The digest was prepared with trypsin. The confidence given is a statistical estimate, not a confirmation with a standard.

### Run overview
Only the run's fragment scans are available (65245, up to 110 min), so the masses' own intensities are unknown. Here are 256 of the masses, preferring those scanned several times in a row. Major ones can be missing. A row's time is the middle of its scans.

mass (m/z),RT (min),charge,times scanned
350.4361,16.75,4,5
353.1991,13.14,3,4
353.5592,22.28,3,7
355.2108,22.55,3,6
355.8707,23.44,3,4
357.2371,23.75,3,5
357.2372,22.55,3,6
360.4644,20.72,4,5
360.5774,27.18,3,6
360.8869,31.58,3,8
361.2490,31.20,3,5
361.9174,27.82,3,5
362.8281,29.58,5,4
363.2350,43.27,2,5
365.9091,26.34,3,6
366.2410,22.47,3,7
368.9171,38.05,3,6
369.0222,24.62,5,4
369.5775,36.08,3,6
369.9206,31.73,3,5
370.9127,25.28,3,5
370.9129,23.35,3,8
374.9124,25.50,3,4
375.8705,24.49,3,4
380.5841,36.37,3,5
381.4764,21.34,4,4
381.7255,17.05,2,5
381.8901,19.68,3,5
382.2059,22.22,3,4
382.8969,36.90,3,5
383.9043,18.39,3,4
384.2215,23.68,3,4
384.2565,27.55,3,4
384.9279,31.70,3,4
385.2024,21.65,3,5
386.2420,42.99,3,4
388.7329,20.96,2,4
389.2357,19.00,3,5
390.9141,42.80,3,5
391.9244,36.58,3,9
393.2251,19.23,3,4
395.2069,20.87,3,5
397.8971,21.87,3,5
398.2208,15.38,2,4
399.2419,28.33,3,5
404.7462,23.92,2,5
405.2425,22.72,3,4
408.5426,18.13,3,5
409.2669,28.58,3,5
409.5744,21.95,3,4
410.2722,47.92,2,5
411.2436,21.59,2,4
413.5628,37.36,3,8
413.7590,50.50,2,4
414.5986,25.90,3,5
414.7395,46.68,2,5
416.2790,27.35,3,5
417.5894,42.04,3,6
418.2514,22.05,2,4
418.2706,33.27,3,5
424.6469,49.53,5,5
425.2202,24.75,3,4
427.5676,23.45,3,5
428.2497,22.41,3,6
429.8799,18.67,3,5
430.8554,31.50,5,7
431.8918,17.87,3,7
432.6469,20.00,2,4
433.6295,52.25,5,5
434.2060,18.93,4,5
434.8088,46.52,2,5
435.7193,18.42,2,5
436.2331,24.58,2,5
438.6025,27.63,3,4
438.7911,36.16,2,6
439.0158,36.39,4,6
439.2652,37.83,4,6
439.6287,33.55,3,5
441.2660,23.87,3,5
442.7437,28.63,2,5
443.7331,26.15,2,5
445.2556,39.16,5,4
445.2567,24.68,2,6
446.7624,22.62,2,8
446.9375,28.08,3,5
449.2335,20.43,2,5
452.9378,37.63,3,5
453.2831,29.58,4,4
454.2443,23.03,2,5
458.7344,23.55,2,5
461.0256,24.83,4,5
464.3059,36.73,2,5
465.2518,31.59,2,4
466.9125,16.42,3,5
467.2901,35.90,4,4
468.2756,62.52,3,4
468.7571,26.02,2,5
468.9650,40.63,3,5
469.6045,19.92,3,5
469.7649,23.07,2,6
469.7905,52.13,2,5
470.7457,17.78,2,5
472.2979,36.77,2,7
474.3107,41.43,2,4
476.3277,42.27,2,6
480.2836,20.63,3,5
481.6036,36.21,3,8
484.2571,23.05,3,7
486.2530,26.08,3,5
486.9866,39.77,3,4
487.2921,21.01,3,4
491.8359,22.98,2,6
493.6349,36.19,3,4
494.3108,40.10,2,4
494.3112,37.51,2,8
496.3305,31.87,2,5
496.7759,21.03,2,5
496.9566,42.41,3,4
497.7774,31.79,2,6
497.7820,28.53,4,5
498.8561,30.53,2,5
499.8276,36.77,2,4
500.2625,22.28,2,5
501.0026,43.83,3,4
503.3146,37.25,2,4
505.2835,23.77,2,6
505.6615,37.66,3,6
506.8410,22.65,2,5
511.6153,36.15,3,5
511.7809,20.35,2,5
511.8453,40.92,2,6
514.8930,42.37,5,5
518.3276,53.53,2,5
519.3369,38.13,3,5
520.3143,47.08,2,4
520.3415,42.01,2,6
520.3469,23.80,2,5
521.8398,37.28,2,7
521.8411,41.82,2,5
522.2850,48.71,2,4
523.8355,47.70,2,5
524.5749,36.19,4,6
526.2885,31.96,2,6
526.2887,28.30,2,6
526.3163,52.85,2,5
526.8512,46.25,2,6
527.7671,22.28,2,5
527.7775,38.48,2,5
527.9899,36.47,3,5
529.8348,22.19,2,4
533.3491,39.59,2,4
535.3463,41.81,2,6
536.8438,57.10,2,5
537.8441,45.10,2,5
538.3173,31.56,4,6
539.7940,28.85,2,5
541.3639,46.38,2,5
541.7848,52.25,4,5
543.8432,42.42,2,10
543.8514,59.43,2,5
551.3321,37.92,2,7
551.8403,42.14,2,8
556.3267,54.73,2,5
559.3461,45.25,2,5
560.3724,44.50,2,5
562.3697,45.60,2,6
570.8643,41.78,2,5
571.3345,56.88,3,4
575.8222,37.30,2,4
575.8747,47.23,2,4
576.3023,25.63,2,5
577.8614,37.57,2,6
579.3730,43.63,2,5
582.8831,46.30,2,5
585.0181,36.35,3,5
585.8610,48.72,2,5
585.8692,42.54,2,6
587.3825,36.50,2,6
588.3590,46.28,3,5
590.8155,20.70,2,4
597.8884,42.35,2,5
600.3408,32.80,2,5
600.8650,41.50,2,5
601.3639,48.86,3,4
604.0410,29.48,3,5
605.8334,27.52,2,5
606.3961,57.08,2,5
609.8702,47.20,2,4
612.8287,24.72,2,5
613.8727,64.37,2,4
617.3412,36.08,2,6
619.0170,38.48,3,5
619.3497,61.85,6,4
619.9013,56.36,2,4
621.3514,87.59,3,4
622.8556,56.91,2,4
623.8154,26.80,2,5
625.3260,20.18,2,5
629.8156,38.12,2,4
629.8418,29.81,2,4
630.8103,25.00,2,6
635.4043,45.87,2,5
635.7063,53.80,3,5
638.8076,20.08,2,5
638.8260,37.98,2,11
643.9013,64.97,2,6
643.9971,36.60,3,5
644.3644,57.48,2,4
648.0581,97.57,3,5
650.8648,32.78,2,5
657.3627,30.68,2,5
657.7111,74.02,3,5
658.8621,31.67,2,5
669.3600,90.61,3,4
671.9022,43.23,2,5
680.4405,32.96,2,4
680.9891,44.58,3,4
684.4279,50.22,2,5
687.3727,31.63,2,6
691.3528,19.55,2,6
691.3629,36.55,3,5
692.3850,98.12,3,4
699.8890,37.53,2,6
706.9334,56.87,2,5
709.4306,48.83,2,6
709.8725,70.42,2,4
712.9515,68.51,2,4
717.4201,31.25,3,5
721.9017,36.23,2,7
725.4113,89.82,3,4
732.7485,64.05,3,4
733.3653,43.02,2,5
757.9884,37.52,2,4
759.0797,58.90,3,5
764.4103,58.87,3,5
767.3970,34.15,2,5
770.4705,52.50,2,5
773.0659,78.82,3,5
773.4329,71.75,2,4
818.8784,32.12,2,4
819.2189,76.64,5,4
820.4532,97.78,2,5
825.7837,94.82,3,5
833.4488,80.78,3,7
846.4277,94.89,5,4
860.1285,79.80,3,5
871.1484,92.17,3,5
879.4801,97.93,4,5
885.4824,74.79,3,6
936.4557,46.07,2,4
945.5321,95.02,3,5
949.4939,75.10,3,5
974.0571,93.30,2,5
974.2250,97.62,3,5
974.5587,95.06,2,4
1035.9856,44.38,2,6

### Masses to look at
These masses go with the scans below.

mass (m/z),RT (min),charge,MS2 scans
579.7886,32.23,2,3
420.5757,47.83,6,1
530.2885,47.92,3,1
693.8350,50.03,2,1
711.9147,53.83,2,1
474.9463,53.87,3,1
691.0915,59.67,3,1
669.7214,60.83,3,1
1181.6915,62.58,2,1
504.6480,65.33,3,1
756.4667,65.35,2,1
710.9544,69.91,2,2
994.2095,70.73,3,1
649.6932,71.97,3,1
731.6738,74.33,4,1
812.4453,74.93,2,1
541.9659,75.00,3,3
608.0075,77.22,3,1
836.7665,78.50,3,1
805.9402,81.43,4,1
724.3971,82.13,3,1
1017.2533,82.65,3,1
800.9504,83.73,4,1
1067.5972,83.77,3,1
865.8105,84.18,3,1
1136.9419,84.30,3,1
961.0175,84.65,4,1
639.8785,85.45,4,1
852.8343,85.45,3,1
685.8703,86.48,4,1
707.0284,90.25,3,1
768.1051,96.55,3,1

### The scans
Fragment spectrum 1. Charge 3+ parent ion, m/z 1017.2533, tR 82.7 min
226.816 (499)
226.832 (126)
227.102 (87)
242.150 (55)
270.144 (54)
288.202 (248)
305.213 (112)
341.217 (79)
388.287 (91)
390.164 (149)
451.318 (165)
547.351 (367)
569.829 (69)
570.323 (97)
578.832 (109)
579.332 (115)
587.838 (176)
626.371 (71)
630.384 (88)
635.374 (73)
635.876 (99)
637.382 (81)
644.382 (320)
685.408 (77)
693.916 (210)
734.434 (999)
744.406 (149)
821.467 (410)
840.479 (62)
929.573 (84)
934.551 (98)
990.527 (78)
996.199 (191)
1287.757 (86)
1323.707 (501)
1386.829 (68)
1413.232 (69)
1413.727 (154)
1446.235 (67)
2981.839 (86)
Peptide call: NK(tmtpro)PATLSTGLVIQVPEYLSPGEK(tmtpro) (very strong, 99%)
Fragment matches: 734.434 [y4], 1323.707 [y9], 821.467 [y5], 547.351 [b2], 644.382 [b10++], 693.916 [b11++], 587.838 [b9++], 451.318 [y1], 390.164 [int(PEY)], 579.332 [b9-NH3++], 305.213 [tag ion], 578.832 [b9-H2O++], 635.876 [b10-H2O++ M+1], 934.551 [y6], 227.102 [int(PE)], 1287.757 [b10], 929.573 [b6], 637.382 [y3], 341.217 [int(VIQ)], 685.408 [b11-NH3++], 635.374 [b10-H2O++], 1386.829 [b11], 242.150 [int(IQ)], 270.144 [int(PAT)]

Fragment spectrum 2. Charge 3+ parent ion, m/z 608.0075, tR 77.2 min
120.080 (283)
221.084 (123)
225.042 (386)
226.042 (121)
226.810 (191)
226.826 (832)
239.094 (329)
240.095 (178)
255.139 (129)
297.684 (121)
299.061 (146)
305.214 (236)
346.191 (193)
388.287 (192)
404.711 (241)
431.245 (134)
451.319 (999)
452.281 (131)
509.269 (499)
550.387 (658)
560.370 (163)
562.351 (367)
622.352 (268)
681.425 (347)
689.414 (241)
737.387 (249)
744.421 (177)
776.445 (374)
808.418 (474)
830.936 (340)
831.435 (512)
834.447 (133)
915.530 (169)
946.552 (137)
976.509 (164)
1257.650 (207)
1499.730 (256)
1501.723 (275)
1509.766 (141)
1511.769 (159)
Peptide call: (tmtpro)-GM(ox)IN(deam)AVSFMVK(tmtpro) (very strong, 99%)
Fragment matches: 451.319 [y1], 550.387 [y2], 509.269 [b2], 808.418 [b5], 681.425 [y3], 120.080 [imm F], 622.352 [b3], 737.387 [b4], 305.214 [tag ion], 744.421 [b5-CH4SO], 915.530 [y5], 976.509 [b7-H2O]

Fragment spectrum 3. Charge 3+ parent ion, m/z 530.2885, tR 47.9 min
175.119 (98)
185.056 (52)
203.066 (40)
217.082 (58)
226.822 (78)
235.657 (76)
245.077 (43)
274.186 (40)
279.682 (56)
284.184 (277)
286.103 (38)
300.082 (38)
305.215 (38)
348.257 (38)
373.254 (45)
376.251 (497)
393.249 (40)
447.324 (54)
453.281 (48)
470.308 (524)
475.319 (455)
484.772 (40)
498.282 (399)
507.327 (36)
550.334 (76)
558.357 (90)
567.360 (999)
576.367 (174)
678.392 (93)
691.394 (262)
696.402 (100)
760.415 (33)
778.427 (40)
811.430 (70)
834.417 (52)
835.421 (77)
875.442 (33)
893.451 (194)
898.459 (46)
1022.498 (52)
Peptide call: (tmtpro)-AVTDSDEPPVVR (very strong, 99%)
Fragment matches: 567.360 [y5], 470.308 [y4], 376.251 [b1], 475.319 [b2], 284.184 [y5++], 691.394 [b4], 893.451 [b6], 576.367 [b3], 696.402 [y6], 175.119 [y1], 678.392 [y6-H2O], 558.357 [b3-H2O], 235.657 [y4++], 550.334 [y5-NH3], 811.430 [y7], 217.082 [int(TD)], 447.324 [a2], 185.056 [int(DS-H2O)], 1022.498 [b7], 453.281 [y4-NH3], 898.459 [y8], 373.254 [y3], 245.077 [int(DE)], 274.186 [y2], 393.249 [int(PPVV)], 778.427 [b5], 203.066 [int(DS)], 348.257 [a1], 305.215 [tag ion], 760.415 [b5-H2O], 875.442 [b6-H2O]

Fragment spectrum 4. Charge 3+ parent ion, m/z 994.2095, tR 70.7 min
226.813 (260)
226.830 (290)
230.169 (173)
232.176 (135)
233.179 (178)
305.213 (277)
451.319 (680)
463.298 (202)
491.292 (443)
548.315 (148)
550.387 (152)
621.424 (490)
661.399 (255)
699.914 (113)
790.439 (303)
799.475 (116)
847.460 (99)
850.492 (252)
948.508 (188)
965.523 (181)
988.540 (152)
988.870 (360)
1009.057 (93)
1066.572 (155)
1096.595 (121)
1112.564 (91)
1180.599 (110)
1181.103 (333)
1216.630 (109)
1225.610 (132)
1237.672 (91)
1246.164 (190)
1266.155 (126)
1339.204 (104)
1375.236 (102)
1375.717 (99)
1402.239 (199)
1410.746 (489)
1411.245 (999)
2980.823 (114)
Peptide call: (tmtpro)-WGLEGTYNSASLK(tmtpro)DNDAVK(tmtpro) (very strong, 99%)
Fragment matches: 451.319 [y1], 621.424 [y3], 491.292 [b1], 988.870 [precursor-NH3+++ M+1], 790.439 [b4], 305.213 [tag ion], 661.399 [b3], 850.492 [y5], 463.298 [a1], 948.508 [b6], 965.523 [y6], 988.540 [precursor-NH3+++], 550.387 [y2], 548.315 [b2], 1225.610 [b8], 799.475 [y9++], 1180.599 [b16++], 847.460 [b5]

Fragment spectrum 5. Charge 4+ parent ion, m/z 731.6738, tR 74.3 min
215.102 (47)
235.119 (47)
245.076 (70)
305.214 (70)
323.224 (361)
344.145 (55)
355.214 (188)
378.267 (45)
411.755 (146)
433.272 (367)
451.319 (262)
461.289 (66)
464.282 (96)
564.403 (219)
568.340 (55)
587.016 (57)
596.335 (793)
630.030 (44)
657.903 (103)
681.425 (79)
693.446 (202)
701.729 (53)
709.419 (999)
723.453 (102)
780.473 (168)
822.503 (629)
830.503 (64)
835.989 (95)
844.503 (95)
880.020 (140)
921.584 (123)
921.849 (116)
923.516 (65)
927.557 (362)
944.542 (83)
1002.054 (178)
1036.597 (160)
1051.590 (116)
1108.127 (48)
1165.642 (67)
Peptide call: (tmtpro)-FTRIDRLPPYVFNITAELK(tmtpro) and a sodium ion in place of a proton (+21.982 Da), position not fixed by the fragments (very weak, 30%)
Fragment matches: 709.419 [b3], 822.503 [b4], 433.272 [y5++], 451.319 [y1], 564.403 [y2], 693.446 [y3], 355.214 [b3++], 411.755 [b4++], 1051.590 [y15++], 681.425 [a3], 305.214 [tag ion], 1108.127 [y16++]

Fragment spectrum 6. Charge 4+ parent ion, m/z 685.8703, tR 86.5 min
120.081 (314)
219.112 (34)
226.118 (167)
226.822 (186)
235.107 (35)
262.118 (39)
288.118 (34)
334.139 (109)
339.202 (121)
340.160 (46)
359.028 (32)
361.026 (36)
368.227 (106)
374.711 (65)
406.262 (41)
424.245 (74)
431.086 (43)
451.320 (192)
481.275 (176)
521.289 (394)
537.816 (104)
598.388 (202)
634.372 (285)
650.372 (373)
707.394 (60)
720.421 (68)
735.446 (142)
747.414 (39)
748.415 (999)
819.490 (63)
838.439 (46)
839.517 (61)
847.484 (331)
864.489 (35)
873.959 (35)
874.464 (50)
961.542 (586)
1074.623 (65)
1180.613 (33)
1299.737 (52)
Peptide call: (tmtpro)-TDLNVFADFNPQLPEHFK(tmtpro) (very strong, 99%)
Fragment matches: 748.415 [b4], 961.542 [y5], 521.289 [b2], 650.372 [y8++], 847.484 [b5], 120.081 [imm F], 634.372 [b3], 598.388 [y2], 451.320 [y1], 481.275 [y5++], 226.118 [int(PQ)], 735.446 [y3], 339.202 [int(PQL)], 334.139 [int(FAD)], 368.227 [y3++], 537.816 [y6++], 720.421 [a4], 1074.623 [y6], 819.490 [a5], 707.394 [y9++], 1299.737 [y8], 874.464 [y12++ M+1], 838.439 [y11++], 340.160 [int(NPQ)], 406.262 [b1], 262.118 [int(FN)], 873.959 [y12++], 864.489 [y4], 219.112 [int(FA)], 1180.613 [b8]

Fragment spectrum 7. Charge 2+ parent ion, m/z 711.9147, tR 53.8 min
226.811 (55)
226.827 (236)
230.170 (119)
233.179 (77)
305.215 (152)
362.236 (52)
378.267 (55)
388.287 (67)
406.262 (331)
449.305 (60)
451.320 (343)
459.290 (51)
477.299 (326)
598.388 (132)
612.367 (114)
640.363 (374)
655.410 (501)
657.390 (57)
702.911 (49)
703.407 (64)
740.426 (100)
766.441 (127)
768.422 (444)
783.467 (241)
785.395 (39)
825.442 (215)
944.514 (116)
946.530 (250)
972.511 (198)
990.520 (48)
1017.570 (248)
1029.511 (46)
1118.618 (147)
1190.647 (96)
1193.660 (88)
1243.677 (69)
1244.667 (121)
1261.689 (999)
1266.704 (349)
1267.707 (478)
Peptide call: (tmtpro)-TAYQGFK(tmtpro) (very strong, 99%)
Fragment matches: 655.410 [y3], 768.422 [b4], 640.363 [b3], 451.320 [y1], 406.262 [b1], 477.299 [b2], 946.530 [y5], 1017.570 [y6], 783.467 [y4], 825.442 [b5], 972.511 [b6], 305.215 [tag ion], 598.388 [y2], 766.441 [y4-NH3], 944.514 [a6], 612.367 [a3], 740.426 [a4], 703.407 [precursor-NH3++], 449.305 [a2], 378.267 [a1], 459.290 [b2-H2O], 702.911 [precursor-H2O++]

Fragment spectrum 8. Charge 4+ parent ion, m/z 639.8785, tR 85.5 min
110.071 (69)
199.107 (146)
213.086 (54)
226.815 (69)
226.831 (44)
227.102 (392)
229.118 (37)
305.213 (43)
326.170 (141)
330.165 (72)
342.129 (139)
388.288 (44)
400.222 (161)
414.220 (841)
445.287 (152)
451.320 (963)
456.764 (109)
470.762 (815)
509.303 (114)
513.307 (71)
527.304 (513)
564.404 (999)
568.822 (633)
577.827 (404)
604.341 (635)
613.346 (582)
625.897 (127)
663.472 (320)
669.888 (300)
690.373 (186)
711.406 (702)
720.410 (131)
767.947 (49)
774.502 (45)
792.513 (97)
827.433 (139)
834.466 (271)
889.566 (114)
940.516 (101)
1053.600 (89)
Peptide call: (tmtpro)-VNGDHLITALTIDPEVLK(tmtpro) (very strong, 99%)
Fragment matches: 564.404 [y2], 451.320 [y1], 414.220 [b5++], 470.762 [b6++], 711.406 [b11-H2O++], 604.341 [b9-H2O++], 568.822 [b8-H2O++], 613.346 [b9++], 527.304 [b7++], 577.827 [b8++], 227.102 [int(PE)], 663.472 [y3], 669.888 [b10++], 834.466 [b13++], 690.373 [b4], 445.287 [y5++], 199.107 [int(PE-CO)], 326.170 [int(IDP)], 342.129 [int(DPE)], 827.433 [b5], 720.410 [b11++], 889.566 [y5], 940.516 [b6], 792.513 [y4], 1053.600 [b7], 330.165 [int(TID)], 110.071 [imm H], 213.086 [int(DP)], 767.947 [b12-H2O++], 774.502 [y4-H2O], 305.213 [tag ion], 229.118 [int(ID)]

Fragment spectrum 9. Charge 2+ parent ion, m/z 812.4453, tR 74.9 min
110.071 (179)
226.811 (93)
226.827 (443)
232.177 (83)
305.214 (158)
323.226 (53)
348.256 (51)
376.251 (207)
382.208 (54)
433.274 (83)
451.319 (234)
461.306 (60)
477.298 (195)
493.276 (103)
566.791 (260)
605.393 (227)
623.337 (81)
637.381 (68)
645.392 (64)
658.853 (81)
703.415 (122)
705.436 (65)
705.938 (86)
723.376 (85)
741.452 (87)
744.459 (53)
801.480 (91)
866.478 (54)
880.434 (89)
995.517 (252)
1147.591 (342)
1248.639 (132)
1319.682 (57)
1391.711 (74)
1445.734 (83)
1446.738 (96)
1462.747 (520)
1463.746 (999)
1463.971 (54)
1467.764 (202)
Peptide call: (tmtpro)-ATPAVGFAMGLER (strong, 90%)
Fragment matches: 1147.591 [y11], 376.251 [b1], 477.298 [b2], 305.214 [tag ion], 1248.639 [y12], 801.480 [b6], 880.434 [y8], 645.392 [b4], 744.459 [b5], 348.256 [a1]
Further peaks fit a co-eluting peptide: (tmtpro)-GMPLYEHIAELNGTPGK(tmtpro)/3 at m/z 812.45, with 451.319 [y1], 493.276 [b2], 605.393 [y3], 703.415 [b4], 866.478 [b5], 995.517 [b6], 1445.734 [b10]

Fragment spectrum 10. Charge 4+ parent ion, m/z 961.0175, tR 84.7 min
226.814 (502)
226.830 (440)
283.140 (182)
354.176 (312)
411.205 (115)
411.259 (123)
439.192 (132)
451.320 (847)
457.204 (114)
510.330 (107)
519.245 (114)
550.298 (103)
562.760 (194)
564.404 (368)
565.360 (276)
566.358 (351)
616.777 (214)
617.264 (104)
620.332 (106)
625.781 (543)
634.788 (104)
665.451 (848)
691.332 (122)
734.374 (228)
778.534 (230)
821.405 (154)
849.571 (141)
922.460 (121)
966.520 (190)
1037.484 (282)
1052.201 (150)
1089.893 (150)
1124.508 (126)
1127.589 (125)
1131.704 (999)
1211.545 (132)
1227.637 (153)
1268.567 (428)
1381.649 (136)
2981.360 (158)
Peptide call: (tmtpro)-NNSNSTDSSGILSYPNSGTPVTLVPGQAITLK(tmtpro) (strong, 90%)
Fragment matches: 1131.704 [y8], 665.451 [y3], 451.320 [y1], 1268.567 [b10], 564.404 [y2], 566.358 [y8++], 354.176 [int(PGQA)], 1037.484 [b7], 778.534 [y4], 734.374 [b4], 283.140 [int(PGQ)], 821.405 [b5], 849.571 [y5], 1381.649 [b11], 1211.545 [b9], 1124.508 [b8], 411.259 [int(PVTL)], 922.460 [b6], 457.204 [int(PNSGT)], 510.330 [int(PVTLV)], 620.332 [b3]

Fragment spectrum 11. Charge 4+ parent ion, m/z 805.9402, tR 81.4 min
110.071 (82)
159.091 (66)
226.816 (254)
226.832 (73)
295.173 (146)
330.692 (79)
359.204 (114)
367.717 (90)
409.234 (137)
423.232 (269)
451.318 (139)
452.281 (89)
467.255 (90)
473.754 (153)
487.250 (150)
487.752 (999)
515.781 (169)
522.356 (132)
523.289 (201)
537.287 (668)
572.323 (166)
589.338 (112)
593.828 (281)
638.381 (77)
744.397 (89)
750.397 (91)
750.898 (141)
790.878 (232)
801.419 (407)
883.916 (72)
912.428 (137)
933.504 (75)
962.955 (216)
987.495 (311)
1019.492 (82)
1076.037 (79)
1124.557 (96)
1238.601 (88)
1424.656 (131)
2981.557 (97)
Peptide call: (tmtpro)-RGASAGEPIPMAGIPYHAVENYLAK(tmtpro) (strong, 90%)
Fragment matches: 515.781 [b8++], 572.323 [b9++], 750.898 [b13++ M+1], 451.318 [y1], 522.356 [y2], 750.397 [b13++], 467.255 [b7++], 110.071 [imm H], 933.504 [b7]
Further peaks fit a co-eluting peptide: (tmtpro)-FHAGQEVLLTGWGVGENHWGGLAEQAR/4 at m/z 806.66, with 589.338 [b2], 744.397 [y7], 801.419 [y8], 987.495 [y9], 1124.557 [y10], 1238.601 [y11], 1424.656 [y13]

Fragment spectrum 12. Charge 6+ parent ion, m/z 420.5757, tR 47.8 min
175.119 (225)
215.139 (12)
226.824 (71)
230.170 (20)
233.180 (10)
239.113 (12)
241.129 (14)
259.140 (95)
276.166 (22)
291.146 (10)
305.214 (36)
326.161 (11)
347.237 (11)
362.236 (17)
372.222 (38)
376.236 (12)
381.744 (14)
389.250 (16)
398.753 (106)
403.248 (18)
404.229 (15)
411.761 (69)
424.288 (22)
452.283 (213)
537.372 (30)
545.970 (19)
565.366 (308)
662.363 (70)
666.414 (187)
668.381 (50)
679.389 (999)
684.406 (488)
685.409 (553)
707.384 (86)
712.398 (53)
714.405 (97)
Peptide call: unidentified

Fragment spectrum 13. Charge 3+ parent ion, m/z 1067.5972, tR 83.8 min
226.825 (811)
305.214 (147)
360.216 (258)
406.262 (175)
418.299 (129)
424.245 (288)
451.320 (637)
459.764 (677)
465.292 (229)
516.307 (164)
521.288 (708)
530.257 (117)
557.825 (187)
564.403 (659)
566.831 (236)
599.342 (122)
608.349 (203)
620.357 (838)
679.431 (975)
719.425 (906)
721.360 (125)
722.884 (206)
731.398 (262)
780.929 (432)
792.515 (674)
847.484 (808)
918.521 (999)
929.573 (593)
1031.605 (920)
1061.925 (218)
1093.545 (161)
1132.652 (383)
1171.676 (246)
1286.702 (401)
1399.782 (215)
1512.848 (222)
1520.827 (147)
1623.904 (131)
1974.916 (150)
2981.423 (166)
Peptide call: (tmtpro)-TDVVQALTTNNVQLIDNQHIDLK(tmtpro) (very strong, 99%)
Fragment matches: 918.521 [b6], 679.431 [y3], 1031.605 [b7], 719.425 [b4], 620.357 [b3], 847.484 [b5], 521.288 [b2], 792.515 [y4], 564.403 [y2], 451.320 [y1], 929.573 [y5], 1286.702 [y8], 1132.652 [b8], 1171.676 [y7], 465.292 [y5++], 1061.925 [precursor-NH3+++], 1399.782 [y9], 406.262 [b1], 305.214 [tag ion], 1623.904 [y11-NH3]

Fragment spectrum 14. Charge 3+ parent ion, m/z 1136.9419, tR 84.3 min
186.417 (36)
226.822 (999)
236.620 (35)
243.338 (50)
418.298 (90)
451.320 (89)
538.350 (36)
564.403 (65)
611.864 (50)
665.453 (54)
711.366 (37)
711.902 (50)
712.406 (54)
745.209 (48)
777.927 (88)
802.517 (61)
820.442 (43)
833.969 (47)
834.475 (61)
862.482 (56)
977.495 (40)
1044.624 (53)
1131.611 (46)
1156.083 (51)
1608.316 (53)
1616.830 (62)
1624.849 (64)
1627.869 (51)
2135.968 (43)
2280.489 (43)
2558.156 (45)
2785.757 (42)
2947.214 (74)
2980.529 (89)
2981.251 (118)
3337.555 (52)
Peptide call: (tmtpro)-IK(tmtpro)GEGEAEMLGFYEAMQNHTIK(tmtpro) (strong, 90%)
Fragment matches: 418.298 [b1], 451.320 [y1], 564.403 [y2], 834.475 [b10++ M+1], 802.517 [y4], 862.482 [b11++], 665.453 [y3], 712.406 [b8++ M+1], 1044.624 [y6], 611.864 [b6++], 711.902 [b8++], 833.969 [b10++]

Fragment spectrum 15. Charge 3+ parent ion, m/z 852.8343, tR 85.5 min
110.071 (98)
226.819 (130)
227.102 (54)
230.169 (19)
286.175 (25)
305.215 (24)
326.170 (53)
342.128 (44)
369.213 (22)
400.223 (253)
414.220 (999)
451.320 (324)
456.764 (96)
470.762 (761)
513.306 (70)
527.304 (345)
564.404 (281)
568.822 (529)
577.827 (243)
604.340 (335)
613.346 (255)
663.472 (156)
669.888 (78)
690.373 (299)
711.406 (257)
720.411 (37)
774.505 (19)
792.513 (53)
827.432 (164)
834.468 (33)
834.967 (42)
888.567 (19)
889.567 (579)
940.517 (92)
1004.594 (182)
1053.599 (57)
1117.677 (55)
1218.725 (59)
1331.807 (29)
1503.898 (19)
Same neutral mass as scan 8, at another charge and at about the same time. Shared peaks include that scan's b10++, b11++, b13++, y1, y2, y3, y4 and y5.
Peptide call: (tmtpro)-VNGDHLITALTIDPEVLK(tmtpro) (very strong, 99%)
Fragment matches: 414.220 [b5++], 470.762 [b6++], 889.567 [y5], 568.822 [b8-H2O++], 527.304 [b7++], 604.340 [b9-H2O++], 451.320 [y1], 690.373 [b4], 564.404 [y2], 711.406 [b11-H2O++], 613.346 [b9++], 577.827 [b8++], 1004.594 [y6], 827.432 [b5], 663.472 [y3], 110.071 [imm H], 940.517 [b6], 669.888 [b10++], 1218.725 [y8], 1053.599 [b7], 1117.677 [y7], 227.102 [int(PE)], 326.170 [int(IDP)], 792.513 [y4], 342.128 [int(DPE)], 834.967 [b13++ M+1], 720.411 [b11++], 834.468 [b13++], 1331.807 [y9], 286.175 [int(ITA)], 305.215 [tag ion], 1503.898 [y11], 774.505 [y4-H2O]

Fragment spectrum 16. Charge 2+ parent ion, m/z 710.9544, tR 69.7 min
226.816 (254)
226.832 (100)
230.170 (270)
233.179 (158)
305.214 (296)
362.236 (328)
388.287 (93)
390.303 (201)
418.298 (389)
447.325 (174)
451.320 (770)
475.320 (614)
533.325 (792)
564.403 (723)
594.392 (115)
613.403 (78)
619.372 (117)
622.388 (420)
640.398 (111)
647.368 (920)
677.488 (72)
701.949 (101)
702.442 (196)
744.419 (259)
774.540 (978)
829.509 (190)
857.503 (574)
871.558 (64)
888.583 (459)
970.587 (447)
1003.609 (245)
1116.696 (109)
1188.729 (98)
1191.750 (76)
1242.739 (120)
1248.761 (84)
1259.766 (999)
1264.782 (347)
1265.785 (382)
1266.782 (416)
Peptide call: (tmtpro)-LDNPILK(tmtpro) (very strong, 99%)
Fragment matches: 774.540 [y4], 647.368 [b3], 533.325 [b2], 451.320 [y1], 564.403 [y2], 857.503 [b5], 888.583 [y5], 970.587 [b6], 418.298 [b1], 305.214 [tag ion], 744.419 [b4], 1003.609 [y6], 390.303 [a1], 702.442 [precursor-NH3++], 829.509 [a5], 619.372 [a3], 701.949 [precursor-H2O++], 677.488 [y3], 871.558 [y5-NH3]

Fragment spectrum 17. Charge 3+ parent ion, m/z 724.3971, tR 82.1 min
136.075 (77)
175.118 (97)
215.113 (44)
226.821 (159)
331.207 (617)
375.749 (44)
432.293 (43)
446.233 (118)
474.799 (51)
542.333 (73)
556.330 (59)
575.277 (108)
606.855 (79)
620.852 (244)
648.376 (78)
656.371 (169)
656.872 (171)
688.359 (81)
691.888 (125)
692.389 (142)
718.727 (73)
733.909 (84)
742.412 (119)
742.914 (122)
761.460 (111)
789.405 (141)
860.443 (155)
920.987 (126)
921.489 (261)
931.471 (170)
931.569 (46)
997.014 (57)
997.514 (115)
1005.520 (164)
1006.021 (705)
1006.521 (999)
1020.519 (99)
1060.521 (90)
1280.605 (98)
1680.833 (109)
Peptide call: (tmtpro)-RFGLLGYEAATLEDVGR (very strong, 99%)
Fragment matches: 331.207 [y3], 921.489 [b14++ M+1], 620.852 [b8++], 656.872 [b9++ M+1], 931.471 [y9], 656.371 [b9++], 860.443 [y8], 692.389 [b10++ M+1], 789.405 [y7], 920.987 [b14++], 691.888 [b10++], 742.914 [b11++ M+1], 742.412 [b11++], 446.233 [y4], 761.460 [b4-NH3], 575.277 [y5], 1280.605 [y12], 175.118 [y1], 1060.521 [y10], 688.359 [y6], 648.376 [b3-NH3], 136.075 [imm Y], 556.330 [b7++], 474.799 [b6++], 931.569 [b6-NH3], 215.113 [y2-NH3]

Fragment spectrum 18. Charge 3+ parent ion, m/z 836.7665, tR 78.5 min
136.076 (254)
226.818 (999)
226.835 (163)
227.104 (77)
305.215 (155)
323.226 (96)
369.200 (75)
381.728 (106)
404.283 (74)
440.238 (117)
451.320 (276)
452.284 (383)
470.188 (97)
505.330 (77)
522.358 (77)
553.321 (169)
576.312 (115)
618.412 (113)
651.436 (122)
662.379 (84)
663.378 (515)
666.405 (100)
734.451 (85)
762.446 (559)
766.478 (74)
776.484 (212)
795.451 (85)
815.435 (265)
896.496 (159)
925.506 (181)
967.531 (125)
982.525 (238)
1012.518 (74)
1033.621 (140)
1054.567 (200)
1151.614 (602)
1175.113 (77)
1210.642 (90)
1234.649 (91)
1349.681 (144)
Peptide call: (tmtpro)-FPNVYGIDM(ox)PSATELIAHGR (very strong, 99%)
Fragment matches: 1151.614 [y11], 762.446 [b4], 663.378 [b3], 452.284 [b1], 815.435 [precursor-CH4SO+++], 136.076 [imm Y], 982.525 [b6], 1054.567 [y10], 925.506 [b5], 553.321 [y5], 896.496 [y8], 305.215 [tag ion], 1349.681 [y13-CH4SO], 967.531 [y9], 440.238 [y4], 576.312 [y11++], 666.405 [y6], 1234.649 [y12-CH4SO], 1210.642 [b8], 795.451 [y7], 734.451 [a4], 369.200 [y3]

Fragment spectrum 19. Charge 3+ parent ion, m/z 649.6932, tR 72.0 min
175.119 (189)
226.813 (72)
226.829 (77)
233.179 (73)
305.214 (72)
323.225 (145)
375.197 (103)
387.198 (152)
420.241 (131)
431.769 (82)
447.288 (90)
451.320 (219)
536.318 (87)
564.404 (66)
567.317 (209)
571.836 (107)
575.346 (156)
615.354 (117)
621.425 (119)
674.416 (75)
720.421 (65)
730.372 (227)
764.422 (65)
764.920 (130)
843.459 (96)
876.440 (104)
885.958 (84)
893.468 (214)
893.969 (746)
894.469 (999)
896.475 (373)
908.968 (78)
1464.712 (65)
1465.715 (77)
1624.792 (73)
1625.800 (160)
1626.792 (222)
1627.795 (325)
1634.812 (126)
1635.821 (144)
Peptide call: (tmtpro)-DFYINAGPGSGLK(tmtpro) (strong, 90%)
Fragment matches: 730.372 [b3], 451.320 [y1], 420.241 [b1], 621.425 [y3], 843.459 [b4], 431.769 [y6++], 305.214 [tag ion], 564.404 [y2], 764.422 [y12++]

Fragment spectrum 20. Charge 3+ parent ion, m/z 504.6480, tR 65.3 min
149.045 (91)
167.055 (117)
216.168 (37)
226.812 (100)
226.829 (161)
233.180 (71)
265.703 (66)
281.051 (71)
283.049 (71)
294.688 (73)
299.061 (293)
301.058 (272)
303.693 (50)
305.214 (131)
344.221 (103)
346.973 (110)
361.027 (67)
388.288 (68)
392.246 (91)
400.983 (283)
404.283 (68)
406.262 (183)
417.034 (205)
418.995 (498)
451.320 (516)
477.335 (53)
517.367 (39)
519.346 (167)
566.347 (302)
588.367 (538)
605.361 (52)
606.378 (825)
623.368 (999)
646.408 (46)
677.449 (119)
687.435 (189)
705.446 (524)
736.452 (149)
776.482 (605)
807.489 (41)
Peptide call: (tmtpro)-TLSVAIGDK(tmtpro) (very strong, 99%)
Fragment matches: 623.368 [y3], 606.378 [b3], 776.482 [b5], 588.367 [b3-H2O], 705.446 [b4], 451.320 [y1], 566.347 [y2], 687.435 [b4-H2O], 406.262 [b1], 519.346 [b2], 736.452 [y4], 305.214 [tag ion], 677.449 [a4], 605.361 [y3-H2O], 807.489 [y5]

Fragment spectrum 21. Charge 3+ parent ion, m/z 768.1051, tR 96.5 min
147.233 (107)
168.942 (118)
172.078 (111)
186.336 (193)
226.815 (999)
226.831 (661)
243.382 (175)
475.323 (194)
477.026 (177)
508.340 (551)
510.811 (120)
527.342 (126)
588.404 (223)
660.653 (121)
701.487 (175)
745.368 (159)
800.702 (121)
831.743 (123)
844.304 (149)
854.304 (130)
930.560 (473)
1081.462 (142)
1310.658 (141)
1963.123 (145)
Peptide call: no peptide assigned

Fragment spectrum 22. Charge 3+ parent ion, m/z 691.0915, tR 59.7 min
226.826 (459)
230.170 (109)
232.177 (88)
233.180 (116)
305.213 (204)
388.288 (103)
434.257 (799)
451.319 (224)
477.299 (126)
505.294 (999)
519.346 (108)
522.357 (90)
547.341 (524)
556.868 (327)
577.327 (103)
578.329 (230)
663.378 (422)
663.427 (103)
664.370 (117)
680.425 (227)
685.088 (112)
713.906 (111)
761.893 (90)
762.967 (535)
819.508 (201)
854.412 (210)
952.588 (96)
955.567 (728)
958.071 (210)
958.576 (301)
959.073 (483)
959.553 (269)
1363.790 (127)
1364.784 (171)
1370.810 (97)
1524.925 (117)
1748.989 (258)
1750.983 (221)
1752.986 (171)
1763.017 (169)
Peptide call: (tmtpro)-EIPSLDK(tmtpro)GTAK(tmtpro) (very strong, 99%)
Fragment matches: 434.257 [b1], 762.967 [y9++], 547.341 [b2], 556.868 [y5++], 680.425 [y4], 451.319 [y1], 305.213 [tag ion], 819.508 [y10++], 1524.925 [y9], 685.088 [precursor-H2O+++], 519.346 [a2], 522.357 [y2]

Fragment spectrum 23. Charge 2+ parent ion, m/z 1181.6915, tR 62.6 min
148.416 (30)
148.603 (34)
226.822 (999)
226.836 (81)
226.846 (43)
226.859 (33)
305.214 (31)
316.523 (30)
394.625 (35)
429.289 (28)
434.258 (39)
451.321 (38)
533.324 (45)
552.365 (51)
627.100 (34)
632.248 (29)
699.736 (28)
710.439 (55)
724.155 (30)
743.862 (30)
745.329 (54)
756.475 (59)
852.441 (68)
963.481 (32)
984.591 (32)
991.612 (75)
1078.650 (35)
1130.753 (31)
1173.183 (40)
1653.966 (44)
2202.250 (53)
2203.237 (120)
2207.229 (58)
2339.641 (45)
Peptide call: (tmtpro)-EVFGDK(tmtpro)SPAISATK(tmtpro) (very strong, 99%)
Fragment matches: 991.612 [y7], 852.441 [b5], 710.439 [y4], 552.365 [y2], 533.324 [b2], 1173.183 [precursor-NH3++], 434.258 [b1], 451.321 [y1], 1078.650 [y8], 305.214 [tag ion]

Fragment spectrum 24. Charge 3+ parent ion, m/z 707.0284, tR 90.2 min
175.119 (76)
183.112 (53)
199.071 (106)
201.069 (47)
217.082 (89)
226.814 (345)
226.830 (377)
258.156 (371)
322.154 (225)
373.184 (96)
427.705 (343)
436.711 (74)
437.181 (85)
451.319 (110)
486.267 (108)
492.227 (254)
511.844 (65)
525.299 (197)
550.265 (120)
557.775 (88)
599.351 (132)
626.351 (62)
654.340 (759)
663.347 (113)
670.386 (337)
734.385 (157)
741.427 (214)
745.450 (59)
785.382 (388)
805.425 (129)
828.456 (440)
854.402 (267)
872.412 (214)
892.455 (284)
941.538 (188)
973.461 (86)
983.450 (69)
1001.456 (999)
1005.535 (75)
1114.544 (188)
Peptide call: (tmtpro)-GYEMSELLSAALLDM(ox)R (very strong, 99%)
Fragment matches: 1001.456 [b6], 654.340 [b3], 828.456 [y8-CH4SO], 785.382 [b4], 258.156 [y2-CH4SO], 670.386 [y6-CH4SO], 892.455 [y8], 854.402 [b5-H2O], 322.154 [y2], 741.427 [y7-CH4SO], 872.412 [b5], 525.299 [b2], 941.538 [y9-CH4SO], 1114.544 [b7], 734.385 [y6], 599.351 [y5-CH4SO], 805.425 [y7], 550.265 [y4], 663.347 [y5], 486.267 [y4-CH4SO], 199.071 [int(SE-H2O)], 373.184 [y3-CH4SO], 217.082 [int(SE)], 973.461 [a6], 437.181 [y3], 175.119 [y1], 1005.535 [y9], 983.450 [b6-H2O], 626.351 [a3]

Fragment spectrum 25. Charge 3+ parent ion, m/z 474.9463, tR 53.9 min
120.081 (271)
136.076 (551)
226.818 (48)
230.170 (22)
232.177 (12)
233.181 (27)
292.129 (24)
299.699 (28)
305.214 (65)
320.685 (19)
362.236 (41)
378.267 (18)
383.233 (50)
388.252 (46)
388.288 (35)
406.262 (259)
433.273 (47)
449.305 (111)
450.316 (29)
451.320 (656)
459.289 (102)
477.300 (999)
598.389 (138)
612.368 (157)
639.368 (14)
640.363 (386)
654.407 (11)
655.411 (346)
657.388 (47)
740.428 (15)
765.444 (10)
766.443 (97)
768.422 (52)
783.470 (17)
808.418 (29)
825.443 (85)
The same neutral mass as scan 7, at another charge and at about the same time. Recurring here: scan 7's b2, b3, b4, b5, y1, y2, y3 and y4.
Peptide call: (tmtpro)-TAYQGFK(tmtpro) (very strong, 99%)
Fragment matches: 477.300 [b2], 451.320 [y1], 136.076 [imm Y], 640.363 [b3], 655.411 [y3], 120.081 [imm F], 406.262 [b1], 612.368 [a3], 598.389 [y2], 449.305 [a2], 459.289 [b2-H2O], 766.443 [y4-NH3], 825.443 [b5], 305.214 [tag ion], 768.422 [b4], 808.418 [b5-NH3], 299.699 [y2++], 292.129 [int(YQ)], 378.267 [a1], 783.470 [y4], 740.428 [a4]

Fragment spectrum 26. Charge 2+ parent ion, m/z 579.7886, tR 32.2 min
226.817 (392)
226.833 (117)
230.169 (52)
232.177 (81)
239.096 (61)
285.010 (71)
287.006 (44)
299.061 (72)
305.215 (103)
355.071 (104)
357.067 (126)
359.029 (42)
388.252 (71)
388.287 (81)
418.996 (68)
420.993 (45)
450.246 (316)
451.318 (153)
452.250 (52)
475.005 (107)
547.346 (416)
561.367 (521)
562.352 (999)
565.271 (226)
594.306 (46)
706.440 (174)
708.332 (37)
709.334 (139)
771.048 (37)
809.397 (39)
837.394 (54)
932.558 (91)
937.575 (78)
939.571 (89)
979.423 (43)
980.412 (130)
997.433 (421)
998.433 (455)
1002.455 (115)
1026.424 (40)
Peptide call: (tmtpro)-SSDN(deam)QFR (very weak, 35%)
Fragment matches: 450.246 [y3], 565.271 [y4], 709.334 [b4], 305.215 [tag ion], 837.394 [b5], 594.306 [b3], 809.397 [a5]

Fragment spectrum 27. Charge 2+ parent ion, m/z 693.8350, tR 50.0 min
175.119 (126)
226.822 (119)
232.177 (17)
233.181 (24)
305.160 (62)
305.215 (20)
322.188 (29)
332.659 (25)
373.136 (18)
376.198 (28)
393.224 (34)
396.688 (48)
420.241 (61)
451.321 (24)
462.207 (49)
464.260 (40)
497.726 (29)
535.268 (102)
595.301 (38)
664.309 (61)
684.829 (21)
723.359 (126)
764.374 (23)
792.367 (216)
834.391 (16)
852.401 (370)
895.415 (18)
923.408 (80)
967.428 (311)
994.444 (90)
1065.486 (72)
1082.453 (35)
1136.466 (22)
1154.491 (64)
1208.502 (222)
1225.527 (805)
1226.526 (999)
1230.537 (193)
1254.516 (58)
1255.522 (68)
Peptide call: (tmtpro)-DDEQMAAFR (very strong, 99%)
Fragment matches: 852.401 [y7], 967.428 [y8], 792.367 [b4], 723.359 [y6], 175.119 [y1], 535.268 [b2], 994.444 [b6], 923.408 [b5], 1065.486 [b7], 305.160 [y2-NH3], 664.309 [b3], 420.241 [b1], 464.260 [y4], 595.301 [y5], 393.224 [y3], 322.188 [y2], 376.198 [y3-NH3], 764.374 [a4], 684.829 [precursor-H2O++], 305.215 [tag ion], 895.415 [a5], 373.136 [int(DEQ)], 834.391 [y7-H2O]

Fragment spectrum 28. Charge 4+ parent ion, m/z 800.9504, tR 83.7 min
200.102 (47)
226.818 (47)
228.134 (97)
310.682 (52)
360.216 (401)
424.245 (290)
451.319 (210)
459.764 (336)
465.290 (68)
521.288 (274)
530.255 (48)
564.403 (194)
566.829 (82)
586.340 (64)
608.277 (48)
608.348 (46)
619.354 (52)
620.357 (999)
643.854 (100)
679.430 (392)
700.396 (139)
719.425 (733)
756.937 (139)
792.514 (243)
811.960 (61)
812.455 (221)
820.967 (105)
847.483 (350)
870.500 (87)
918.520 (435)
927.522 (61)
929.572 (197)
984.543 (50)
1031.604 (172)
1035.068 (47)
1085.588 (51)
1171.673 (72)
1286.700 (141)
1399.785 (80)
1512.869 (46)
The same neutral mass as scan 13, at another charge and at about the same time. The peaks in common include scan 13's y2, y3, y4, y5, y5++, y7, y8 and y9.
Peptide call: (tmtpro)-TDVVQALTTNNVQLIDNQHIDLK(tmtpro) (very strong, 99%)
Fragment matches: 620.357 [b3], 719.425 [b4], 918.520 [b6], 679.430 [y3], 847.483 [b5], 521.288 [b2], 792.514 [y4], 812.455 [y11-NH3++], 451.319 [y1], 929.572 [y5], 564.403 [y2], 1031.604 [b7], 1286.700 [y8], 700.396 [y9++], 756.937 [y10++], 820.967 [y11++], 643.854 [y8++], 228.134 [int(VQ)], 870.500 [y12++], 1399.785 [y9], 1171.673 [y7], 465.290 [y5++], 586.340 [y7++], 811.960 [y11-H2O++], 927.522 [y13++], 1085.588 [y16++], 984.543 [y14++], 1035.068 [y15++], 200.102 [int(QA)], 1512.869 [y10]

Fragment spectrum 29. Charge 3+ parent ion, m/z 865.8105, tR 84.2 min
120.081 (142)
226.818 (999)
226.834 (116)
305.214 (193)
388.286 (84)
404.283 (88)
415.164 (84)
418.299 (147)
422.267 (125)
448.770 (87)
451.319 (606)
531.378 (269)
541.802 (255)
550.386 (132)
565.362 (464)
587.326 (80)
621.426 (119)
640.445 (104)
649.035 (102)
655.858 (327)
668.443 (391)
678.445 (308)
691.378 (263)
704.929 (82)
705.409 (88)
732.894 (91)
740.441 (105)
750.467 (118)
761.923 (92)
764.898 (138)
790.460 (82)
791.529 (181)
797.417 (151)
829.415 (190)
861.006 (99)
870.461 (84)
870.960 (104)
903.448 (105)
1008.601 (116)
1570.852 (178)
Peptide call: (tmtpro)-IIHPMGEIDAM(ox)EFLINK(tmtpro) (very strong, 99%)
Fragment matches: 451.319 [y1], 565.362 [y2], 668.443 [b3], 655.858 [b9++], 678.445 [y3], 531.378 [b2], 691.378 [b10++], 541.802 [b7++], 305.214 [tag ion], 829.415 [b12++], 791.529 [y4], 418.299 [b1], 120.081 [imm F], 764.898 [b11++], 640.445 [a3], 448.770 [b5++], 415.164 [int(PMGE)]

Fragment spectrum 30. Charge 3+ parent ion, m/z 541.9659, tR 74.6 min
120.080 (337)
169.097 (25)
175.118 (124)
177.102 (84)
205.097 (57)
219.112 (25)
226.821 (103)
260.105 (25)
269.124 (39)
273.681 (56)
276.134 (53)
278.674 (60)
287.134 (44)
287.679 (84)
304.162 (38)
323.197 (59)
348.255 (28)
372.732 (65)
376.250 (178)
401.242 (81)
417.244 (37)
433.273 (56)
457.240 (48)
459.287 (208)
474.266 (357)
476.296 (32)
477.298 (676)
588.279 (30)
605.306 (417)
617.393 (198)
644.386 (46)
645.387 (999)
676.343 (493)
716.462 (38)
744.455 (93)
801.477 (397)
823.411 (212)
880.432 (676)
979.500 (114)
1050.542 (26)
The same neutral mass as scan 9, at another charge and at about the same time. Recurring here: that scan's b1, b2, b4, b5, b6 and y8.
Peptide call: (tmtpro)-ATPAVGFAMGLER (very strong, 99%)
Fragment matches: 645.387 [b4], 880.432 [y8], 477.298 [b2], 676.343 [y6], 605.306 [y5], 801.477 [b6], 474.266 [y4], 120.080 [imm F], 823.411 [y7], 459.287 [b2-H2O], 617.393 [a4], 376.250 [b1], 175.118 [y1], 979.500 [y9], 744.455 [b5], 177.102 [int(GF-CO)], 205.097 [int(GF)], 276.134 [int(GFA)], 457.240 [y4-NH3], 287.134 [y2-NH3], 304.162 [y2], 716.462 [a5], 417.244 [y3], 588.279 [y5-NH3], 348.255 [a1], 1050.542 [y10], 169.097 [int(PA)], 219.112 [int(FA)], 260.105 [int(AMG)]

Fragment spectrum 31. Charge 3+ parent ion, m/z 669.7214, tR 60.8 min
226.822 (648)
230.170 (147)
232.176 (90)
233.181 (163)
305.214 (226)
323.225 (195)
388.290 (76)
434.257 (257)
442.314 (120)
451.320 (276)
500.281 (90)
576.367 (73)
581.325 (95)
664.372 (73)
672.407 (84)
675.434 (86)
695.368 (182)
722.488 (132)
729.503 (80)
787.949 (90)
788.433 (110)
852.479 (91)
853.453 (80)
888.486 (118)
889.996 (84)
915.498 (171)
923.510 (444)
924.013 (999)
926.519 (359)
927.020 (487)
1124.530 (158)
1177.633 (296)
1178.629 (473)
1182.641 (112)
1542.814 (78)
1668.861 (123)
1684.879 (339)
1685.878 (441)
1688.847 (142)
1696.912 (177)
Peptide call: (tmtpro)-EFNWQDK(tmtpro)K(tmtpro) (strong, 90%)
Fragment matches: 451.320 [y1], 434.257 [b1], 305.214 [tag ion], 695.368 [b3], 1124.530 [b6], 442.314 [y2++], 581.325 [b2]

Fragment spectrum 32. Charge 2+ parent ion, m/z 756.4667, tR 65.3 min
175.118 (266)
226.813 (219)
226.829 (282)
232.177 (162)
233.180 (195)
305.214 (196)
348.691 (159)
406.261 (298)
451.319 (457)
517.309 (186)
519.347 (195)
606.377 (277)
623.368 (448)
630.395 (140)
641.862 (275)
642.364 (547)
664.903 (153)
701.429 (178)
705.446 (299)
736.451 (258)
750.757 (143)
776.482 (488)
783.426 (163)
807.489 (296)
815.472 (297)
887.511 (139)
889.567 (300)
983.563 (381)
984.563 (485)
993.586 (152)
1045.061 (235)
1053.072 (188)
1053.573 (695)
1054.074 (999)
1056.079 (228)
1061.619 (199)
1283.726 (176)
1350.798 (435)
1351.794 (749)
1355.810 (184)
The same neutral mass as scan 20, in a different charge state and at about the same time. Recurring here: scan 20's b2, b3, b4, b5, y1, y3, y4 and y5.
Peptide call: (tmtpro)-TLSVAIGDK(tmtpro) (very strong, 99%)
Fragment matches: 776.482 [b5], 451.319 [y1], 623.368 [y3], 889.567 [b6], 705.446 [b4], 406.261 [b1], 807.489 [y5], 606.377 [b3], 736.451 [y4], 1061.619 [b8], 305.214 [tag ion], 519.347 [b2], 993.586 [y7]
Further peaks fit a co-eluting peptide: (tmtpro)-HRDLLGATNPANALAGTLR/3 at m/z 755.76, with 175.118 [y1], 517.309 [y5], 630.395 [y6], 701.429 [y7], 815.472 [y8], 983.563 [y10]

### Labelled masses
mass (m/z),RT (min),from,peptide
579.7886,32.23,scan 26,(tmtpro)-SSDN(deam)QFR (only a guess)
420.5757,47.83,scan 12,unlabelled
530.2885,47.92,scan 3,(tmtpro)-AVTDSDEPPVVR
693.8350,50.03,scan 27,(tmtpro)-DDEQMAAFR
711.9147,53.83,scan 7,(tmtpro)-TAYQGFK(tmtpro)
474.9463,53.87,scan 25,(tmtpro)-TAYQGFK(tmtpro)
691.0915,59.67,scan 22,(tmtpro)-EIPSLDK(tmtpro)GTAK(tmtpro)
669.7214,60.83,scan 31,(tmtpro)-EFNWQDK(tmtpro)K(tmtpro)
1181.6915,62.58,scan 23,(tmtpro)-EVFGDK(tmtpro)SPAISATK(tmtpro)
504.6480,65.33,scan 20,(tmtpro)-TLSVAIGDK(tmtpro)
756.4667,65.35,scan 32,(tmtpro)-TLSVAIGDK(tmtpro)
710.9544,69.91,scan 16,(tmtpro)-LDNPILK(tmtpro)
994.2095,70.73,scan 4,(tmtpro)-WGLEGTYNSASLK(tmtpro)DNDAVK(tmtpro)
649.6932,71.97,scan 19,(tmtpro)-DFYINAGPGSGLK(tmtpro)
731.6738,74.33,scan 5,"(tmtpro)-FTRIDRLPPYVFNITAELK(tmtpro), carrying a sodium ion in place of a proton (+21.982 Da) at an undetermined site (only a guess)"
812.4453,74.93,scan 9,(tmtpro)-ATPAVGFAMGLER
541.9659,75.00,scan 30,(tmtpro)-ATPAVGFAMGLER
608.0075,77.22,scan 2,(tmtpro)-GM(ox)IN(deam)AVSFMVK(tmtpro)
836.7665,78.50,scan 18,(tmtpro)-FPNVYGIDM(ox)PSATELIAHGR
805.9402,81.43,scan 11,(tmtpro)-RGASAGEPIPMAGIPYHAVENYLAK(tmtpro)
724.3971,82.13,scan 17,(tmtpro)-RFGLLGYEAATLEDVGR
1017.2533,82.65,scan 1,NK(tmtpro)PATLSTGLVIQVPEYLSPGEK(tmtpro)
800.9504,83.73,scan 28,(tmtpro)-TDVVQALTTNNVQLIDNQHIDLK(tmtpro)
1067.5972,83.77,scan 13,(tmtpro)-TDVVQALTTNNVQLIDNQHIDLK(tmtpro)
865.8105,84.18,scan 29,(tmtpro)-IIHPMGEIDAM(ox)EFLINK(tmtpro)
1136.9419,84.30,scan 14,(tmtpro)-IK(tmtpro)GEGEAEMLGFYEAMQNHTIK(tmtpro)
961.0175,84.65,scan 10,(tmtpro)-NNSNSTDSSGILSYPNSGTPVTLVPGQAITLK(tmtpro)
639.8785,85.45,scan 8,(tmtpro)-VNGDHLITALTIDPEVLK(tmtpro)
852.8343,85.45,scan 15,(tmtpro)-VNGDHLITALTIDPEVLK(tmtpro)
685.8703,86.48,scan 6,(tmtpro)-TDLNVFADFNPQLPEHFK(tmtpro)
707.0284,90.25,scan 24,(tmtpro)-GYEMSELLSAALLDM(ox)R
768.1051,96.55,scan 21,unlabelled